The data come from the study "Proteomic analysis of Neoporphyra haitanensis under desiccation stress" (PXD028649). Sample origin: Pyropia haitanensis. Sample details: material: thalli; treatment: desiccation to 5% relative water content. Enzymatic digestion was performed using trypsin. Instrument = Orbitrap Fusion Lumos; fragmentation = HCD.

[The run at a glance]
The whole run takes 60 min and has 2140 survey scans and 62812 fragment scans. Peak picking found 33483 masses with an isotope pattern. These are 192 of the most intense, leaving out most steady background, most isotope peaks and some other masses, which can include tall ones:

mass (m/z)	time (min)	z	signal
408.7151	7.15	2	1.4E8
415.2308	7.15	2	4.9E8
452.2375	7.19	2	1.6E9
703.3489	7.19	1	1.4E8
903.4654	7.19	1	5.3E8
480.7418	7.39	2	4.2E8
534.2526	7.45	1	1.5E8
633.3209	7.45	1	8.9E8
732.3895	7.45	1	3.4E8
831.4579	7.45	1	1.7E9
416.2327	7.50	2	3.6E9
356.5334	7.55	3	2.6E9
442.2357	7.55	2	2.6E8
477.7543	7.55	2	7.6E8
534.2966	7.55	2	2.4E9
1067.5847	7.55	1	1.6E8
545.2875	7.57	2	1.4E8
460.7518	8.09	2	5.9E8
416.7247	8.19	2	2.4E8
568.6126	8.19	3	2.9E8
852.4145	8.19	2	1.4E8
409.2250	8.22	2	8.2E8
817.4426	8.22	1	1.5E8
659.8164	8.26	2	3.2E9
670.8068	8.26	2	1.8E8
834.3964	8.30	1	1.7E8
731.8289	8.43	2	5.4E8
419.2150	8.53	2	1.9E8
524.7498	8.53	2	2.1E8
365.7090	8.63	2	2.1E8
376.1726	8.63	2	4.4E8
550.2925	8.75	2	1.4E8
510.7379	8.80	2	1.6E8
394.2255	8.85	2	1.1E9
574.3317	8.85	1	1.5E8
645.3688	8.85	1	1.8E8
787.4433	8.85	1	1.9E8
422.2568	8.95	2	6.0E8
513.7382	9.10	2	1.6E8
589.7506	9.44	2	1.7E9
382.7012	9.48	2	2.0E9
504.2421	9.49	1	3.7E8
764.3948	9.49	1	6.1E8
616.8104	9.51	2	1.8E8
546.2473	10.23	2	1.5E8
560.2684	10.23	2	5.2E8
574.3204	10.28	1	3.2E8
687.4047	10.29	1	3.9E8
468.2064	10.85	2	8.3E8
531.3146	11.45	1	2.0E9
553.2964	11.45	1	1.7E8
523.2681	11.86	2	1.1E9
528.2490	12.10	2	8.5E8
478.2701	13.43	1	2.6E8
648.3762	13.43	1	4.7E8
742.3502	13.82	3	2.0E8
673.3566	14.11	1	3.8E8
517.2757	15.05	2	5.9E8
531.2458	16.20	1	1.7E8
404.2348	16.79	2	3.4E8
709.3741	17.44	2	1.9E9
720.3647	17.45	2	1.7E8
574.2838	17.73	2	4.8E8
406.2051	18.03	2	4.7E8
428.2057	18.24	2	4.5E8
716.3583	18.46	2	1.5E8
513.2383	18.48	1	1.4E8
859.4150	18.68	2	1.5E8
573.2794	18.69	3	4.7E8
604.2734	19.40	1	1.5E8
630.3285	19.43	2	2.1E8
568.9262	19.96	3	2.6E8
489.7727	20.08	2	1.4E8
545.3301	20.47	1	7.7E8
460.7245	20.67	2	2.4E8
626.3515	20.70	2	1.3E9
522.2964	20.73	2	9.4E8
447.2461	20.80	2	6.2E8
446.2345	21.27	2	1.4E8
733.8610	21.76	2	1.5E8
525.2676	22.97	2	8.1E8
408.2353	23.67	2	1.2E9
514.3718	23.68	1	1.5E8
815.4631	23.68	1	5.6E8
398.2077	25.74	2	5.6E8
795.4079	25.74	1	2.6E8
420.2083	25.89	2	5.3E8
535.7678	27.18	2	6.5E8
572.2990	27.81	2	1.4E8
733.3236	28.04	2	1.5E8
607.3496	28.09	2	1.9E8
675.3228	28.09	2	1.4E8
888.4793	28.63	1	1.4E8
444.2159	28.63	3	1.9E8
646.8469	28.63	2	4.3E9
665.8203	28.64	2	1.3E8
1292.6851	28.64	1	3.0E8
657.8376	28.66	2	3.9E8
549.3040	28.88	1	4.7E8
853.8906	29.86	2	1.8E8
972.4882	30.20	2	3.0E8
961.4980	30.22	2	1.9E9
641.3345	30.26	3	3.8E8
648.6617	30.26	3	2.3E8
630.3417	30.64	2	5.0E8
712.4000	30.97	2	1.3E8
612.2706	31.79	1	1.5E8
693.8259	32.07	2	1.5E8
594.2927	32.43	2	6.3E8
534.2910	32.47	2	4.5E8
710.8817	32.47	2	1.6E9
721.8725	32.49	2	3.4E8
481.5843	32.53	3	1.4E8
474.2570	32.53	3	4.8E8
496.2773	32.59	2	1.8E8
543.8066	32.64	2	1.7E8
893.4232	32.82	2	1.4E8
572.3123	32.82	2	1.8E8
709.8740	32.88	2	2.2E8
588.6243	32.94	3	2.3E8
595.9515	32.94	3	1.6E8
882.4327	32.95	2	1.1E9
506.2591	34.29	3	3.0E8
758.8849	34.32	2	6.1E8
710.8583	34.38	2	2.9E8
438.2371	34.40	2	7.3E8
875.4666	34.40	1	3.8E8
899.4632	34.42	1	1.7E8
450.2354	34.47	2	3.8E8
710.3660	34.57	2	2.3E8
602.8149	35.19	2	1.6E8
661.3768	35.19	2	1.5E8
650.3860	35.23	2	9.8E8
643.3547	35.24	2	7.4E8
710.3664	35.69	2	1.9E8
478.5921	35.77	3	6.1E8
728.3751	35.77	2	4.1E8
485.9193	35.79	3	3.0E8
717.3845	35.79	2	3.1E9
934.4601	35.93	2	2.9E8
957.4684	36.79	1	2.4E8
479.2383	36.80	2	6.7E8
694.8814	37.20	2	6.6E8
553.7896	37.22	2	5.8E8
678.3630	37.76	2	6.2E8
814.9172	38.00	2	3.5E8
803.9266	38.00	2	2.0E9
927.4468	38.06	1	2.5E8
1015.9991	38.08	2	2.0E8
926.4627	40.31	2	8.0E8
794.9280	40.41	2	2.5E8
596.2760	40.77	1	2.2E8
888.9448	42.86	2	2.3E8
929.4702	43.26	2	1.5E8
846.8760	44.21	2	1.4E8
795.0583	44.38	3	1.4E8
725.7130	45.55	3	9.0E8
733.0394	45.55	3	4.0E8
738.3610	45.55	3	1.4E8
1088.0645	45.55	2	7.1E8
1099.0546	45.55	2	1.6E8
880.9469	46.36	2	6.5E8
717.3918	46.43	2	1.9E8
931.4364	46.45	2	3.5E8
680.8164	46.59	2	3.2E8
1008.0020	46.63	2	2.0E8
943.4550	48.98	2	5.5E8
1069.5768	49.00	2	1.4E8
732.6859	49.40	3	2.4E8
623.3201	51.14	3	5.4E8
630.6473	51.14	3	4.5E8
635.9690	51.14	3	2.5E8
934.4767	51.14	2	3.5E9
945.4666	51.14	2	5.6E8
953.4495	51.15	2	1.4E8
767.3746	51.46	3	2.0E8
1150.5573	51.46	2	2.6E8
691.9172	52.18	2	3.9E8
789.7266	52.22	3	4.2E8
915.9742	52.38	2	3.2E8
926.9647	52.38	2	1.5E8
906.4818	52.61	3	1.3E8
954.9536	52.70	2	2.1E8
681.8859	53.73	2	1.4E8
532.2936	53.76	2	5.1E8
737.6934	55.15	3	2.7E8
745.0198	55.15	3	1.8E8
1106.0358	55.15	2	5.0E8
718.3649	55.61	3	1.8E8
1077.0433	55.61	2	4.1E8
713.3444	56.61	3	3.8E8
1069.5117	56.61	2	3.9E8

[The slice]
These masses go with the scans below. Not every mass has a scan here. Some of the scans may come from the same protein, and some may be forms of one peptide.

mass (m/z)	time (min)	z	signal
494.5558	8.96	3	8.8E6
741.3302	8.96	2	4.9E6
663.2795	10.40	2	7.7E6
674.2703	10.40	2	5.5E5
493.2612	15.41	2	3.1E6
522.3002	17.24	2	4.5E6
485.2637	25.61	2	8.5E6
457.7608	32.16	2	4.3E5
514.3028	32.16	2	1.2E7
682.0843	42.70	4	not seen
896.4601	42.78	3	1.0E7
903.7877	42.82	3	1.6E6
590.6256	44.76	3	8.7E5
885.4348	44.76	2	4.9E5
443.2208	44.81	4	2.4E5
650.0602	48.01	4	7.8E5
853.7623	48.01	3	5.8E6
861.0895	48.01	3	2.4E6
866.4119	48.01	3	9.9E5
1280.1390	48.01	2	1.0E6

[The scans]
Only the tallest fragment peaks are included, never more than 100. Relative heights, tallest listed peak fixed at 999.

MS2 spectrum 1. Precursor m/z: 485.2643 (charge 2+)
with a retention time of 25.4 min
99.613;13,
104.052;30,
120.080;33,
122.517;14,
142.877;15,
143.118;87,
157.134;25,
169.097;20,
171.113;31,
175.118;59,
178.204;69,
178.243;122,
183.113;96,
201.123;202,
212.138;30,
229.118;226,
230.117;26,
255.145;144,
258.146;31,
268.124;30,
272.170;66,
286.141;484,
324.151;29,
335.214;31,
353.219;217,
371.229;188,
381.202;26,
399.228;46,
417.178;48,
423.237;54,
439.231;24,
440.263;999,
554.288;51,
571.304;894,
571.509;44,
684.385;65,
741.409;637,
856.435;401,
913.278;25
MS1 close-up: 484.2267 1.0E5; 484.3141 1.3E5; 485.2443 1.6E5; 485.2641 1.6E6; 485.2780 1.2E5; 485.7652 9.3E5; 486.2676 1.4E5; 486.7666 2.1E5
Assignments: 175.118 (y1), 272.170 (y2), 440.263 (y4), 571.304 (y5), 684.385 (y6), 741.409 (y7), 856.435 (y8), 229.118 (b2), 286.141 (b3), 399.228 (b4), 255.145 (y2-NH3), 423.237 (y4-NH3), 268.124 (b3-H2O), 201.123 (a2), 258.146 (a3), 371.229 (a4), 143.118 (int. GI-CO), 169.097 (int. PA), 171.113 (int. GI), 417.178 (int. DGIM), 104.052 (Imm-M)
Candidates: {"LDGIMPAPR": "firm"}

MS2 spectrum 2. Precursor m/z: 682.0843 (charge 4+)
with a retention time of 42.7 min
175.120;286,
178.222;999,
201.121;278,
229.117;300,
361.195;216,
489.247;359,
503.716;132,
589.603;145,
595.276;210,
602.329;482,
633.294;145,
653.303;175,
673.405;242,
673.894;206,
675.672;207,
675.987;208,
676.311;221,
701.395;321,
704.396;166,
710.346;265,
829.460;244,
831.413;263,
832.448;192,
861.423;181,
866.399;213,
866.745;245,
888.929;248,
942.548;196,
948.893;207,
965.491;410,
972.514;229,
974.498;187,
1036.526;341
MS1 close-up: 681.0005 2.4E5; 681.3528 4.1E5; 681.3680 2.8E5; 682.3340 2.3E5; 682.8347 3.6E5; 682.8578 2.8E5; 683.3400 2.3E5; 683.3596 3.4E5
Assignments: 175.120 (y1), 489.247 (y4), 602.329 (y5), 701.395 (y6), 829.460 (y7), 942.548 (y8), 710.346 (y12²⁺), 831.413 (y14²⁺), 888.929 (y15²⁺), 653.303 (y11-NH3²⁺)
Candidates: {"KSEVFSTAVDNQPNVEIQVLQGER and a calcium ion in place of two protons (+37.947 Da), position not fixed by the fragments": "tentative"}

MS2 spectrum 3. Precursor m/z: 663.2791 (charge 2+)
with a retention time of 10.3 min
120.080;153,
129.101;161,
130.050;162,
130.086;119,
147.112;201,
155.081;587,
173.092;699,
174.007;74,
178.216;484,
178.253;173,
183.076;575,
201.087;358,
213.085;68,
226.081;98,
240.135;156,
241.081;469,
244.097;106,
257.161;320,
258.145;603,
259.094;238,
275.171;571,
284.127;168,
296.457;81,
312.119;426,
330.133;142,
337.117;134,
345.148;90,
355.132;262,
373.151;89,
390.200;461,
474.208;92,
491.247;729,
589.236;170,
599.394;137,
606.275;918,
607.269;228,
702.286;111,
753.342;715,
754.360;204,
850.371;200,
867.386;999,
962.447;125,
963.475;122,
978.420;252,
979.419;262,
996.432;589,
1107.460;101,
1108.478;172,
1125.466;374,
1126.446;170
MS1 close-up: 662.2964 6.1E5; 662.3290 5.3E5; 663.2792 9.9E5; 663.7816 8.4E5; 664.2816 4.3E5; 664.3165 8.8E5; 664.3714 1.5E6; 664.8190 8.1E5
Assignments: 147.112 (y1), 275.171 (y2), 390.200 (y3), 491.247 (y4), 606.275 (y5), 753.342 (y6), 867.386 (y7), 996.432 (y8), 1125.466 (y9), 201.087 (b2), 330.133 (b3), 129.101 (y1-H2O), 130.086 (y1-NH3), 257.161 (y2-H2O), 258.145 (y2-NH3), 589.236 (y5-NH3), 850.371 (y7-NH3), 978.420 (y8-H2O), 979.419 (y8-NH3), 1107.460 (y9-H2O), 183.076 (b2-H2O), 312.119 (b3-H2O), 702.286 (b6-H2O), 173.092 (a2), 241.081 (int. EE-H2O), 259.094 (int. EE), 120.080 (Imm-F)
Candidates: {"EAEENFDTDQK": "firm"}

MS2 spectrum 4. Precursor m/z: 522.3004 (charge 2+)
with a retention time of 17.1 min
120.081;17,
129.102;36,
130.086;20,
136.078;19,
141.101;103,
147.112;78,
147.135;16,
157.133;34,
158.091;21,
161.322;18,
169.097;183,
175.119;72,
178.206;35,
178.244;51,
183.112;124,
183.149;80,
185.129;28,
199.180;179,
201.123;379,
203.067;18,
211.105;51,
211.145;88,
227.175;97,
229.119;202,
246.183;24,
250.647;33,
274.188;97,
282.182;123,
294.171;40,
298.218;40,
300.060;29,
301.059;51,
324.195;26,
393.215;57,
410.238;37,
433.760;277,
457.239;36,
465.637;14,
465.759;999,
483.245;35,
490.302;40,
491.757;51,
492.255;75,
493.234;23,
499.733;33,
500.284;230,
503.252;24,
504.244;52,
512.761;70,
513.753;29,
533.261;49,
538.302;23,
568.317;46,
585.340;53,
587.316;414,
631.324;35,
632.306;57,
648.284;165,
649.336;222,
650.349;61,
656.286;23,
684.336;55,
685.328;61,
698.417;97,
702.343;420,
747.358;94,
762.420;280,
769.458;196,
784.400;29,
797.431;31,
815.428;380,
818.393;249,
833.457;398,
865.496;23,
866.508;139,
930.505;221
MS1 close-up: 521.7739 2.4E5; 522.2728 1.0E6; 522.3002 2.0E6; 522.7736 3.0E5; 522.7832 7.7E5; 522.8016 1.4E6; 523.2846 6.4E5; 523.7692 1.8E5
Assignments: 147.112 (y1), 246.183 (y2), 393.215 (y3), 649.336 (y5), 762.420 (y6), 833.457 (y7), 930.505 (y8), 465.759 (y8²⁺), 211.145 (b2), 282.182 (b3), 129.102 (y1-H2O), 130.086 (y1-NH3), 585.340 (y5-CH4SO), 632.306 (y5-NH3), 698.417 (y6-CH4SO), 769.458 (y7-CH4SO), 866.508 (y8-CH4SO), 433.760 (y8-CH4SO²⁺), 183.149 (a2), 490.302 (prec-CH4SO²⁺), 410.238 (int. PAIQ), 538.302 (int. PAIQQ)
Candidates: {"IPAIQQM(ox)VK": "firm"}

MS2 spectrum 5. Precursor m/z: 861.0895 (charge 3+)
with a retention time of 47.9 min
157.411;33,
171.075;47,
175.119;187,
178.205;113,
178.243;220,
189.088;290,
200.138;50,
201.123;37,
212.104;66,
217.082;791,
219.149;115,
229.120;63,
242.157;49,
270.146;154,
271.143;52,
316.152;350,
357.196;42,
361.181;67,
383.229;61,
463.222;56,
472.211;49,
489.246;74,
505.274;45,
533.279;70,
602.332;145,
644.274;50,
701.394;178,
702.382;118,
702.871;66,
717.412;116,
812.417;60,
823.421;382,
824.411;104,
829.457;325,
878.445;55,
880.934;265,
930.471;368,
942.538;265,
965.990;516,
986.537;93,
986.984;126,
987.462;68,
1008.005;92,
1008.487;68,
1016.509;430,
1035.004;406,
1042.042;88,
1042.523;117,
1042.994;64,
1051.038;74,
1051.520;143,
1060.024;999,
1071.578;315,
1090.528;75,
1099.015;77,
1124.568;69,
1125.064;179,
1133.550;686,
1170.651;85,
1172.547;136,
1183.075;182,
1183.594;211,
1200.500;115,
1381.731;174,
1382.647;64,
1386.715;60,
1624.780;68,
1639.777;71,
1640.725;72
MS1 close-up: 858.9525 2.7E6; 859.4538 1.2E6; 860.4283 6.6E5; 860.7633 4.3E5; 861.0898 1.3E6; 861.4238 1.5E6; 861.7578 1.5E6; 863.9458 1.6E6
Assignments: 175.119 (y1), 361.181 (y3), 489.246 (y4), 602.332 (y5), 701.394 (y6), 829.457 (y7), 942.538 (y8), 1071.578 (y9), 1170.651 (y10), 1381.731 (y12), 812.417 (y14²⁺), 880.934 (y15²⁺), 930.471 (y16²⁺), 965.990 (y17²⁺), 1016.509 (y18²⁺), 1060.024 (y19²⁺), 1133.550 (y20²⁺), 1183.075 (y21²⁺), 217.082 (b2), 316.152 (b3), 463.222 (b4), 1200.500 (b11), 472.211 (y4-NH3), 1008.005 (y18-NH3²⁺), 1051.038 (y19-H2O²⁺), 1051.520 (y19-NH3²⁺), 1124.568 (y20-H2O²⁺), 1125.064 (y20-NH3²⁺), 189.088 (a2), 201.123 (int. EV-CO), 212.104 (int. PN), 229.120 (int. EV)
Candidates: {"SEVFSTAVDNQPNVEIQVLQGER and a sodium ion in place of a proton (+21.982 Da), position not fixed by the fragments": "good"}

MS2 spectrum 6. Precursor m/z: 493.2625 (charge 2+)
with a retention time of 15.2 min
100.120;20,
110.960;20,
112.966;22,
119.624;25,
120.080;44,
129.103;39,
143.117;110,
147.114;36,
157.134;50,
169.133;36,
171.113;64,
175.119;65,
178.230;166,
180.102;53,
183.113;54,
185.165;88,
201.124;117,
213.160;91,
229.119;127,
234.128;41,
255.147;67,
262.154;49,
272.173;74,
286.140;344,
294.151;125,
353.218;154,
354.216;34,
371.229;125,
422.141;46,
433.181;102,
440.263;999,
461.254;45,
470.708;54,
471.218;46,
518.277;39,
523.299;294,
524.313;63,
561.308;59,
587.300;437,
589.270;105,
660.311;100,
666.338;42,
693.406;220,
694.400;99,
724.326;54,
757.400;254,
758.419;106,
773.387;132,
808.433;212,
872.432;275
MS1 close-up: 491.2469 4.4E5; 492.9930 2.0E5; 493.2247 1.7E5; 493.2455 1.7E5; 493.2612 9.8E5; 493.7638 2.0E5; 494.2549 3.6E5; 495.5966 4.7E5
Against scan 1, the neutral mass is about 16.00 Da heavier. The peaks in common include that scan's b2, b3, y1, y2 and y4. Moved by the same mass: that scan's y5 to 587.300, y7 to 757.400, y8 to 872.432.
Assignments: 175.119 (y1), 272.173 (y2), 440.263 (y4), 587.300 (y5), 294.151 (y5²⁺), 757.400 (y7), 872.432 (y8), 229.119 (b2), 286.140 (b3), 255.147 (y2-NH3), 523.299 (y5-CH4SO), 262.154 (y5-CH4SO²⁺), 693.406 (y7-CH4SO), 808.433 (y8-CH4SO), 201.124 (a2), 143.117 (int. GI-CO), 171.113 (int. GI)
Candidates: {"LDGIM(ox)PAPR": "firm"}

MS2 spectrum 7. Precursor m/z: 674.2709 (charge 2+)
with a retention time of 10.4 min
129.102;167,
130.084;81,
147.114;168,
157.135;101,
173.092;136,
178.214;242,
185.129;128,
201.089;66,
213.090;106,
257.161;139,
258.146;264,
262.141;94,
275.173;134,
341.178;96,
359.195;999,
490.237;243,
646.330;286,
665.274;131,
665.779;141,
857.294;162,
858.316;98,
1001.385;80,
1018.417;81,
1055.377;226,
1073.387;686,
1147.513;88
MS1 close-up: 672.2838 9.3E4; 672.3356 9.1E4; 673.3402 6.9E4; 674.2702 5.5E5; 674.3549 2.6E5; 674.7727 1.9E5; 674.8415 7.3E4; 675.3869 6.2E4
Compared with scan 3, this peptide measures about 21.98 Da heavier. Recurring here: scan 3's b2, y1 and y2. Moved by the same mass: scan 3's y8 to 1018.417.
Assignments: 147.114 (y1), 275.173 (y2), 1018.417 (y8), 201.089 (b2), 857.294 (b7), 1073.387 (b9), 129.102 (y1-H2O), 130.084 (y1-NH3), 257.161 (y2-H2O), 258.146 (y2-NH3), 1001.385 (y8-NH3), 1055.377 (b9-H2O), 173.092 (a2), 665.274 (prec-H2O²⁺), 665.779 (prec-H2O²⁺ M+1)
Candidates: {"EAEENFDTDQK, carrying a sodium ion in place of a proton (+21.982 Da) at an undetermined site": "good"}

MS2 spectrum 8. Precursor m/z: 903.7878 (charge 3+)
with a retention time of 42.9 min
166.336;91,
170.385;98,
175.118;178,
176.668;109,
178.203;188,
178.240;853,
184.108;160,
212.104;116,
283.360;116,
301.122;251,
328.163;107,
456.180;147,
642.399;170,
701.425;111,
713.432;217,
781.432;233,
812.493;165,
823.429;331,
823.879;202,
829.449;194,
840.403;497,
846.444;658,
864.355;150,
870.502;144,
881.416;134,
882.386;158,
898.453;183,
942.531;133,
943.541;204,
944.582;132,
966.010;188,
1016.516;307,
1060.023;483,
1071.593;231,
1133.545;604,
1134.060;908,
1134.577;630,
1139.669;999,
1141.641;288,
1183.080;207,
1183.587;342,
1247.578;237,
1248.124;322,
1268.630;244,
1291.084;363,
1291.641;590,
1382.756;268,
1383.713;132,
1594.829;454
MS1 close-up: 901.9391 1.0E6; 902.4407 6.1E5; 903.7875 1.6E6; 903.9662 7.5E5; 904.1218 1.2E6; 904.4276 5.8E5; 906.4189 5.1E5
Assignments: 175.118 (y1), 829.449 (y7), 942.531 (y8), 823.429 (y14²⁺), 1016.516 (y18²⁺), 1060.023 (y19²⁺), 1133.545 (y20²⁺), 1183.080 (y21²⁺), 1183.587 (y21²⁺ M+1)
Candidates: {"KSEVFSTAVDNQPNVEIQVLQGER, carrying a sodium ion in place of a proton (+21.982 Da) at an undetermined site": "tentative"}

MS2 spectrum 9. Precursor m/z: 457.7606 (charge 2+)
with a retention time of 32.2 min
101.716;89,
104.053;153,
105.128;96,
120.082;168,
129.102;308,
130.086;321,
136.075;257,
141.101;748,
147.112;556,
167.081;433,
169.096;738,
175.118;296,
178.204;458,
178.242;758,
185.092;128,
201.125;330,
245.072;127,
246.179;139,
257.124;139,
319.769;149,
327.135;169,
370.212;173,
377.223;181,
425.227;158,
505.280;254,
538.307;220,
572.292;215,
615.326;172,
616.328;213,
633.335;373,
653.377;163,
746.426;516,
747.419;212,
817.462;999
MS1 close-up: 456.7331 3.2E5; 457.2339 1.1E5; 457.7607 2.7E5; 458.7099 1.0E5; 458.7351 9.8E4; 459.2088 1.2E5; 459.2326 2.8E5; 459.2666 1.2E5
Relative to scan 4, the neutral mass is about 129.08 Da lighter. Recurring here: scan 4's y1 and y2. Shifted by that mass: that scan's y6 to 633.335 (y5 here).
Assignments: 147.112 (y1), 246.179 (y2), 377.223 (y3), 505.280 (y4), 633.335 (y5), 746.426 (y6), 817.462 (y7), 169.096 (b2), 538.307 (b5), 129.102 (y1-H2O), 130.086 (y1-NH3), 141.101 (a2), 257.124 (int. QQ), 104.053 (Imm-M)
Candidates: {"PAIQQMVK": "firm"}

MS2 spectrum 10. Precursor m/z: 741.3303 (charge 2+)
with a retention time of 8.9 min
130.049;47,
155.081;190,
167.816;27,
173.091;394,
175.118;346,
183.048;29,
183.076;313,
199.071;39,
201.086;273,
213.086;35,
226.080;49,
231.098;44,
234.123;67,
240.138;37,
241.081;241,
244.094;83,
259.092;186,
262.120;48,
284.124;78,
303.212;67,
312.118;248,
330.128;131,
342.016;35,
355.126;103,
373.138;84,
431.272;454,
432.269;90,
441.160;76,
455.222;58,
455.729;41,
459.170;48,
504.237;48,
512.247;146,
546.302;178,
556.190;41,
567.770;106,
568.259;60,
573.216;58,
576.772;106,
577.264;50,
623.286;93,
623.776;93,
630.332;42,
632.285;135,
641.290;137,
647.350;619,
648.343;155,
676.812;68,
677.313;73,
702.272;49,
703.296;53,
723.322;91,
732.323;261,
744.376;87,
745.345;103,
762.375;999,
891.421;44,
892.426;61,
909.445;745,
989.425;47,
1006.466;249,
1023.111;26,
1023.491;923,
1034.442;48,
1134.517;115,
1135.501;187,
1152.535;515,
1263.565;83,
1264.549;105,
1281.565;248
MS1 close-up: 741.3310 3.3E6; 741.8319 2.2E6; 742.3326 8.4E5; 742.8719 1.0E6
Relative to scan 3, this peptide measures about 156.10 Da heavier. The peaks in common include that scan's b2 and b3. Shifted by that mass: scan 3's y1 to 303.212 (y2 here), y2 to 431.272 (y3 here), y3 to 546.302 (y4 here), y4 to 647.350 (y5 here), y5 to 762.375 (y6 here).
Assignments: 175.118 (y1), 303.212 (y2), 431.272 (y3), 546.302 (y4), 647.350 (y5), 762.375 (y6), 909.445 (y7), 455.222 (y7²⁺), 1023.491 (y8), 512.247 (y8²⁺), 1152.535 (y9), 576.772 (y9²⁺), 1281.565 (y10), 641.290 (y10²⁺), 676.812 (y11²⁺), 201.086 (b2), 330.128 (b3), 459.170 (b4), 573.216 (b5), 630.332 (y5-NH3), 744.376 (y6-H2O), 745.345 (y6-NH3), 891.421 (y7-H2O), 892.426 (y7-NH3), 1006.466 (y8-NH3), 1134.517 (y9-H2O), 1135.501 (y9-NH3), 567.770 (y9-H2O²⁺), 568.259 (y9-NH3²⁺), 1263.565 (y10-H2O), 1264.549 (y10-NH3), 632.285 (y10-H2O²⁺), 183.076 (b2-H2O), 312.118 (b3-H2O), 441.160 (b4-H2O), 556.190 (b5-NH3), 702.272 (b6-H2O), 173.091 (a2), 732.323 (prec-H2O²⁺), 226.080 (int. EN-H2O), 231.098 (int. EE-CO), 234.123 (int. NF-CO), 241.081 (int. EE-H2O), 244.094 (int. EN), 259.092 (int. EE), 262.120 (int. NF), 355.126 (int. EEN-H2O), 373.138 (int. EEN), 677.313 (y11²⁺ M+1)
Candidates: {"EAEENFDTDQKR": "firm"}

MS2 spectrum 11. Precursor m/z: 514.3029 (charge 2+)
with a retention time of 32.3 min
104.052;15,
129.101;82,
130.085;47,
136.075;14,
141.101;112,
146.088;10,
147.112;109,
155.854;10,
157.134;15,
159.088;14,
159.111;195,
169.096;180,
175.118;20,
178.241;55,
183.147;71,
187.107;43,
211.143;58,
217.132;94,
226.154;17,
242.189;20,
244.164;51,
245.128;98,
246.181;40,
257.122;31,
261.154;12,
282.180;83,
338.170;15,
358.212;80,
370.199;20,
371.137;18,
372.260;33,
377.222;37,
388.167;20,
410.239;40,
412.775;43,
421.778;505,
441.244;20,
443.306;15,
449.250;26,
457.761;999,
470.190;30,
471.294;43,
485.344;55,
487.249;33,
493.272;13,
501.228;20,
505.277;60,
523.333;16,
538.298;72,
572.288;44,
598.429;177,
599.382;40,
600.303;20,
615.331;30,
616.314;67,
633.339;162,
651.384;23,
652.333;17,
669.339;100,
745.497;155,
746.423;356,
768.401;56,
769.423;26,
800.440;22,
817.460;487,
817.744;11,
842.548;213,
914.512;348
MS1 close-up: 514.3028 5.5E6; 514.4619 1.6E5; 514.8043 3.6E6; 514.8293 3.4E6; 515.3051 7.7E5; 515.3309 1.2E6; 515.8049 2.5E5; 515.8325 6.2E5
Relative to scan 4, this peptide measures about 15.99 Da lighter. The peaks in common include that scan's b2, b3, y1 and y2. Moved by the same mass: scan 4's y3 to 377.222, y5 to 633.339, y6 to 746.423, y7 to 817.460, y8 to 914.512.
Assignments: 147.112 (y1), 246.181 (y2), 377.222 (y3), 505.277 (y4), 633.339 (y5), 746.423 (y6), 817.460 (y7), 914.512 (y8), 457.761 (y8²⁺), 211.143 (b2), 282.180 (b3), 651.384 (b6), 129.101 (y1-H2O), 130.085 (y1-NH3), 616.314 (y5-NH3), 800.440 (y7-NH3), 449.250 (y8-NH3²⁺), 183.147 (a2), 141.101 (int. PA-CO), 169.096 (int. PA), 257.122 (int. QQ), 388.167 (int. QQM), 410.239 (int. PAIQ), 441.244 (int. AIQQ), 538.298 (int. PAIQQ), 669.339 (int. PAIQQM), 104.052 (Imm-M)
Candidates: {"IPAIQQMVK": "firm"}

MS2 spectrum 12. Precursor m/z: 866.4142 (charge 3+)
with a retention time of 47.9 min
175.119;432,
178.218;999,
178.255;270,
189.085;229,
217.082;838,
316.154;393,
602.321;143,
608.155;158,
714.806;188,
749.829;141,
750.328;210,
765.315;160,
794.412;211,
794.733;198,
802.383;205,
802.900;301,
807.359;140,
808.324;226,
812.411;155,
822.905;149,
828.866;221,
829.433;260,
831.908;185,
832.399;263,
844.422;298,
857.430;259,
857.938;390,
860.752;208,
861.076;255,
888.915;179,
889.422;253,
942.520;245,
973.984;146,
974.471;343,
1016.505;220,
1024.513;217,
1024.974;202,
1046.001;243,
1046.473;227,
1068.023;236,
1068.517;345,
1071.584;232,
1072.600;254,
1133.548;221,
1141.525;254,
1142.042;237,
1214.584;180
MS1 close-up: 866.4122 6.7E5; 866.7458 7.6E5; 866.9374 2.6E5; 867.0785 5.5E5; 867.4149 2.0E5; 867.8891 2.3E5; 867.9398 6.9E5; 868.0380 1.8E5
Compared with scan 5, the neutral mass is about 15.97 Da heavier. Recurring here: that scan's b2, b3, y1, y5, y8, y9 and y14²⁺. Shifted by that mass, divided by the ion's charge: that scan's y15²⁺ to 888.915, y17²⁺ to 973.984, y18²⁺ to 1024.513, y19²⁺ to 1068.023, y20²⁺ to 1141.525.
Assignments: 175.119 (y1), 602.321 (y5), 942.520 (y8), 1071.584 (y9), 812.411 (y14²⁺), 888.915 (y15²⁺), 973.984 (y17²⁺), 1024.513 (y18²⁺), 1068.023 (y19²⁺), 1141.525 (y20²⁺), 217.082 (b2), 316.154 (b3), 189.085 (a2), 860.752 (prec-NH3³⁺), 889.422 (y15²⁺ M+1), 1068.517 (y19²⁺ M+1)
Candidates: {"SEVFSTAVDNQPNVEIQVLQGER with a potassium ion in place of a proton (+37.956 Da) (unlocalised)": "good"}

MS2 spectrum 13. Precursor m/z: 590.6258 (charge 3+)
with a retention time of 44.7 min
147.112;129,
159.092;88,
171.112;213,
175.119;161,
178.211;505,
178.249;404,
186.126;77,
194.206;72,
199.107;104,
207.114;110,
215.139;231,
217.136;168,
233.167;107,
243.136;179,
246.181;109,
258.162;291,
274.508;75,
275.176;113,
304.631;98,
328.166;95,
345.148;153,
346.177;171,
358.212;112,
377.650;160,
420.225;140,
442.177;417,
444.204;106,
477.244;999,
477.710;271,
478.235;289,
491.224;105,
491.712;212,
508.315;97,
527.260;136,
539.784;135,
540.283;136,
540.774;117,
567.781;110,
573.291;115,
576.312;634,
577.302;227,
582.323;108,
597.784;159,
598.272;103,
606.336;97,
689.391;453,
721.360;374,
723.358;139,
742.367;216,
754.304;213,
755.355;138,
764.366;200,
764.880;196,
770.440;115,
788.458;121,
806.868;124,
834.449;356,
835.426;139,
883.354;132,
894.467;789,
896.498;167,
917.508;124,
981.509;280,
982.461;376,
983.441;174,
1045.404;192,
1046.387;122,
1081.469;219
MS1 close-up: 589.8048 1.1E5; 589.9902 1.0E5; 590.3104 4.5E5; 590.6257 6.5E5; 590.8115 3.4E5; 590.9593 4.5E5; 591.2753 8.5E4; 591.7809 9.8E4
Assignments: 175.119 (y1), 420.225 (y4), 477.244 (y5), 576.312 (y6), 689.391 (y7), 788.458 (y8), 764.366 (y15²⁺), 243.136 (b2), 754.304 (b7), 1081.469 (b10), 346.177 (y3-NH3), 770.440 (y8-H2O), 755.355 (y15-H2O²⁺), 215.139 (a2)
Candidates: {"LEASSIDEVVLVGGSTR, carrying a calcium ion in place of two protons (+37.947 Da) at an undetermined site": "good"}

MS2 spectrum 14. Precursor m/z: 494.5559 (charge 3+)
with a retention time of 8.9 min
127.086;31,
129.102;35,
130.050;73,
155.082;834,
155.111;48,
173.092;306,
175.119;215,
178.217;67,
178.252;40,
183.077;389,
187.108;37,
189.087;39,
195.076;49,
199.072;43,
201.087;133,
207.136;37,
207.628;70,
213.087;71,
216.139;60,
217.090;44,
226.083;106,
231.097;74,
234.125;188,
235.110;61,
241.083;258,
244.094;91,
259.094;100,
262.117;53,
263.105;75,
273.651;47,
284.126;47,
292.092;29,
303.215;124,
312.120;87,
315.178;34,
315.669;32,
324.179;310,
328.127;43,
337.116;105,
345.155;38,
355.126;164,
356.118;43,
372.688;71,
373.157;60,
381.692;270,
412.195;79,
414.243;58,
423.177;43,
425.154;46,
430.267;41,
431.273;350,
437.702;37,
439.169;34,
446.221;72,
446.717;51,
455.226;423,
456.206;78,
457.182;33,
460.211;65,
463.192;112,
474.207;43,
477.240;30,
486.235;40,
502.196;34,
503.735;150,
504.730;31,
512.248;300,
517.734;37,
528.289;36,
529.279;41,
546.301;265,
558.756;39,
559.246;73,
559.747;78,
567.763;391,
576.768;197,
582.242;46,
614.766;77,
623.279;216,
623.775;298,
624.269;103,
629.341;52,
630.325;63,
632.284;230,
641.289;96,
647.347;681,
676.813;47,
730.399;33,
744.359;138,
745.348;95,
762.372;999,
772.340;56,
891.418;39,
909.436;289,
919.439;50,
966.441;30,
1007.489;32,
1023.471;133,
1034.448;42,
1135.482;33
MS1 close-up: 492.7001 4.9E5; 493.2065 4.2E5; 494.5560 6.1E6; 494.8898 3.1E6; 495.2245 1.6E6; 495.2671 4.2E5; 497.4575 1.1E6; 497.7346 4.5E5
Same neutral mass as scan 10, at another charge and at about the same time. Recurring here: scan 10's y6, y7, y7²⁺, y8, y8²⁺, y9²⁺, y10²⁺ and y11²⁺.
Assignments: 175.119 (y1), 303.215 (y2), 431.273 (y3), 216.139 (y3²⁺), 546.301 (y4), 273.651 (y4²⁺), 647.347 (y5), 324.179 (y5²⁺), 762.372 (y6), 381.692 (y6²⁺), 909.436 (y7), 455.226 (y7²⁺), 1023.471 (y8), 512.248 (y8²⁺), 576.768 (y9²⁺), 641.289 (y10²⁺), 676.813 (y11²⁺), 201.087 (b2), 414.243 (y3-NH3), 207.628 (y3-NH3²⁺), 528.289 (y4-H2O), 529.279 (y4-NH3), 629.341 (y5-H2O), 630.325 (y5-NH3), 315.669 (y5-NH3²⁺), 744.359 (y6-H2O), 745.348 (y6-NH3), 372.688 (y6-H2O²⁺), 446.221 (y7-H2O²⁺), 446.717 (y7-NH3²⁺), 503.735 (y8-NH3²⁺), 567.763 (y9-H2O²⁺), 632.284 (y10-H2O²⁺), 183.077 (b2-H2O), 312.120 (b3-H2O), 173.092 (a2), 226.083 (int. EN-H2O), 231.097 (int. EE-CO), 234.125 (int. NF-CO), 235.110 (int. FD-CO), 241.083 (int. EE-H2O), 244.094 (int. EN), 259.094 (int. EE), 262.117 (int. NF), 263.105 (int. FD)
Candidates: {"EAEENFDTDQKR": "firm"}

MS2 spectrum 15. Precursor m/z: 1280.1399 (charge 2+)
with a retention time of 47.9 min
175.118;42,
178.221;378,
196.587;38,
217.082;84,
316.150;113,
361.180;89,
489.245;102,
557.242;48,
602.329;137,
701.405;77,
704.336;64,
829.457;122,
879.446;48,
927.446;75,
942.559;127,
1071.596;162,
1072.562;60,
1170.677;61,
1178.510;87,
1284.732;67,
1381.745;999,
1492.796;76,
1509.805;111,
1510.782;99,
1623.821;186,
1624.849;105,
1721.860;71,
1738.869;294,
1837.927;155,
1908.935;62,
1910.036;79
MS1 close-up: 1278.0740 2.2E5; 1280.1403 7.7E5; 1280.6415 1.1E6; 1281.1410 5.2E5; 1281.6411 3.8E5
Against scan 5, this peptide measures about 21.98 Da lighter. The peaks in common include that scan's y1, y3, y4, y5, y6, y7, y9 and y12. Shifted by that mass: scan 5's b11 to 1178.510.
Assignments: 175.118 (y1), 361.180 (y3), 489.245 (y4), 602.329 (y5), 701.405 (y6), 829.457 (y7), 1071.596 (y9), 1381.745 (y12), 1509.805 (y13), 1623.821 (y14), 1738.869 (y15), 1837.927 (y16), 217.082 (b2), 316.150 (b3), 1178.510 (b11), 1492.796 (y13-NH3), 1721.860 (y15-NH3), 704.336 (b7-H2O)
Candidates: {"SEVFSTAVDNQPNVEIQVLQGER": "firm"}

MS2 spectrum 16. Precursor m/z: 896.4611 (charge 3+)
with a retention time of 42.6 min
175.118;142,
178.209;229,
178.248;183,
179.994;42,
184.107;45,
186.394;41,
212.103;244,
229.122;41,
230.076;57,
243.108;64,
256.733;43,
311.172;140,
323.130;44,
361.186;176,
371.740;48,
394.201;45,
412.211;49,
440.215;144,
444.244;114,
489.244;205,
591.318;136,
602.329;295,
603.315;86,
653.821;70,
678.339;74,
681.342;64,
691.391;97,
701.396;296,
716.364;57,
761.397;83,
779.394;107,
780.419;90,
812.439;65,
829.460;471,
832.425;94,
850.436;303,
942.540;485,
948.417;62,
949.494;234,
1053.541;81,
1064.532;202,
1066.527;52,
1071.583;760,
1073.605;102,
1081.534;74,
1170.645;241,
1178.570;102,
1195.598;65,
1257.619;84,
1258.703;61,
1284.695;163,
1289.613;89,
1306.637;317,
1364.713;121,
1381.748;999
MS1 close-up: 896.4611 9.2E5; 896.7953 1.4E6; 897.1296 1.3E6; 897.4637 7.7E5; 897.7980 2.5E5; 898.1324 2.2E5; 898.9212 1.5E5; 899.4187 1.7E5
Against scan 15, this peptide measures about 128.10 Da heavier. Shared peaks include that scan's y1, y3, y4, y5, y6, y7, y9 and y12. Moved by the same mass: scan 15's b3 to 444.244 (b4 here).
Assignments: 175.118 (y1), 361.186 (y3), 489.244 (y4), 602.329 (y5), 701.396 (y6), 829.460 (y7), 942.540 (y8), 1071.583 (y9), 1170.645 (y10), 1284.695 (y11), 1381.748 (y12), 812.439 (y14²⁺), 444.244 (b4), 591.318 (b5), 678.339 (b6), 779.394 (b7), 850.436 (b8), 949.494 (b9), 1064.532 (b10), 1178.570 (b11), 1306.637 (b12), 653.821 (b12²⁺), 1364.713 (y12-NH3), 761.397 (b7-H2O), 832.425 (b8-H2O), 1289.613 (b12-NH3), 184.107 (int. PN-CO), 212.103 (int. PN), 243.108 (int. NQ), 311.172 (int. PNV), 440.215 (int. PNVE)
Candidates: {"KSEVFSTAVDNQPNVEIQVLQGER": "firm"}

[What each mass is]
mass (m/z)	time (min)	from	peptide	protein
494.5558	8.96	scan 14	EAEENFDTDQKR	dnaK
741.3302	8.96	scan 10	EAEENFDTDQKR	dnaK
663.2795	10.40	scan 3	EAEENFDTDQK	dnaK
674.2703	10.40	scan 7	EAEENFDTDQK with a sodium ion in place of a proton (+21.982 Da) (unlocalised)	dnaK
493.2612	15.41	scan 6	LDGIM(ox)PAPR	dnaK
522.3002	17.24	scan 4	IPAIQQM(ox)VK	dnaK
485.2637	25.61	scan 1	LDGIMPAPR	dnaK
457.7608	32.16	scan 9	PAIQQMVK	dnaK
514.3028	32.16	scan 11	IPAIQQMVK	dnaK
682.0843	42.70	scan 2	KSEVFSTAVDNQPNVEIQVLQGER with a calcium ion in place of two protons (+37.947 Da) (unlocalised) (only a guess)	dnaK, if the peptide is right
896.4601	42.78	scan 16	KSEVFSTAVDNQPNVEIQVLQGER	dnaK
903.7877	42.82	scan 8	KSEVFSTAVDNQPNVEIQVLQGER with a sodium ion in place of a proton (+21.982 Da) (unlocalised) (only a guess)	dnaK, if the peptide is right
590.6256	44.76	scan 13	LEASSIDEVVLVGGSTR, carrying a calcium ion in place of two protons (+37.947 Da) at an undetermined site	dnaK
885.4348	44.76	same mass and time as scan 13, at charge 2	LEASSIDEVVLVGGSTR + a calcium ion in place of two protons (+37.947 Da) (site open)	dnaK
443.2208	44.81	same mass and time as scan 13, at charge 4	LEASSIDEVVLVGGSTR plus a calcium ion in place of two protons (+37.947 Da), site not determined	dnaK
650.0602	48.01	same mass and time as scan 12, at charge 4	SEVFSTAVDNQPNVEIQVLQGER and a potassium ion in place of a proton (+37.956 Da), position not fixed by the fragments	dnaK
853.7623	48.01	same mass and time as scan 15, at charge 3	SEVFSTAVDNQPNVEIQVLQGER	dnaK
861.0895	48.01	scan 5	SEVFSTAVDNQPNVEIQVLQGER and a sodium ion in place of a proton (+21.982 Da), position not fixed by the fragments	dnaK
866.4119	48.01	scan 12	SEVFSTAVDNQPNVEIQVLQGER + a potassium ion in place of a proton (+37.956 Da) (site open)	dnaK
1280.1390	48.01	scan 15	SEVFSTAVDNQPNVEIQVLQGER	dnaK

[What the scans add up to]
- Scans 1, 3, 4, 5, 6, 7, 9, 10, 11, 12, 13, 14, 15 and 16: 8 peptides of Chaperone protein dnaK (dnaK, Q06W39, Pyropia haitanensis). These scans cover residues 323-348, 416-439, 453-461 and 512-523 of its 621 residues. Scans 2 and 8 may belong here too.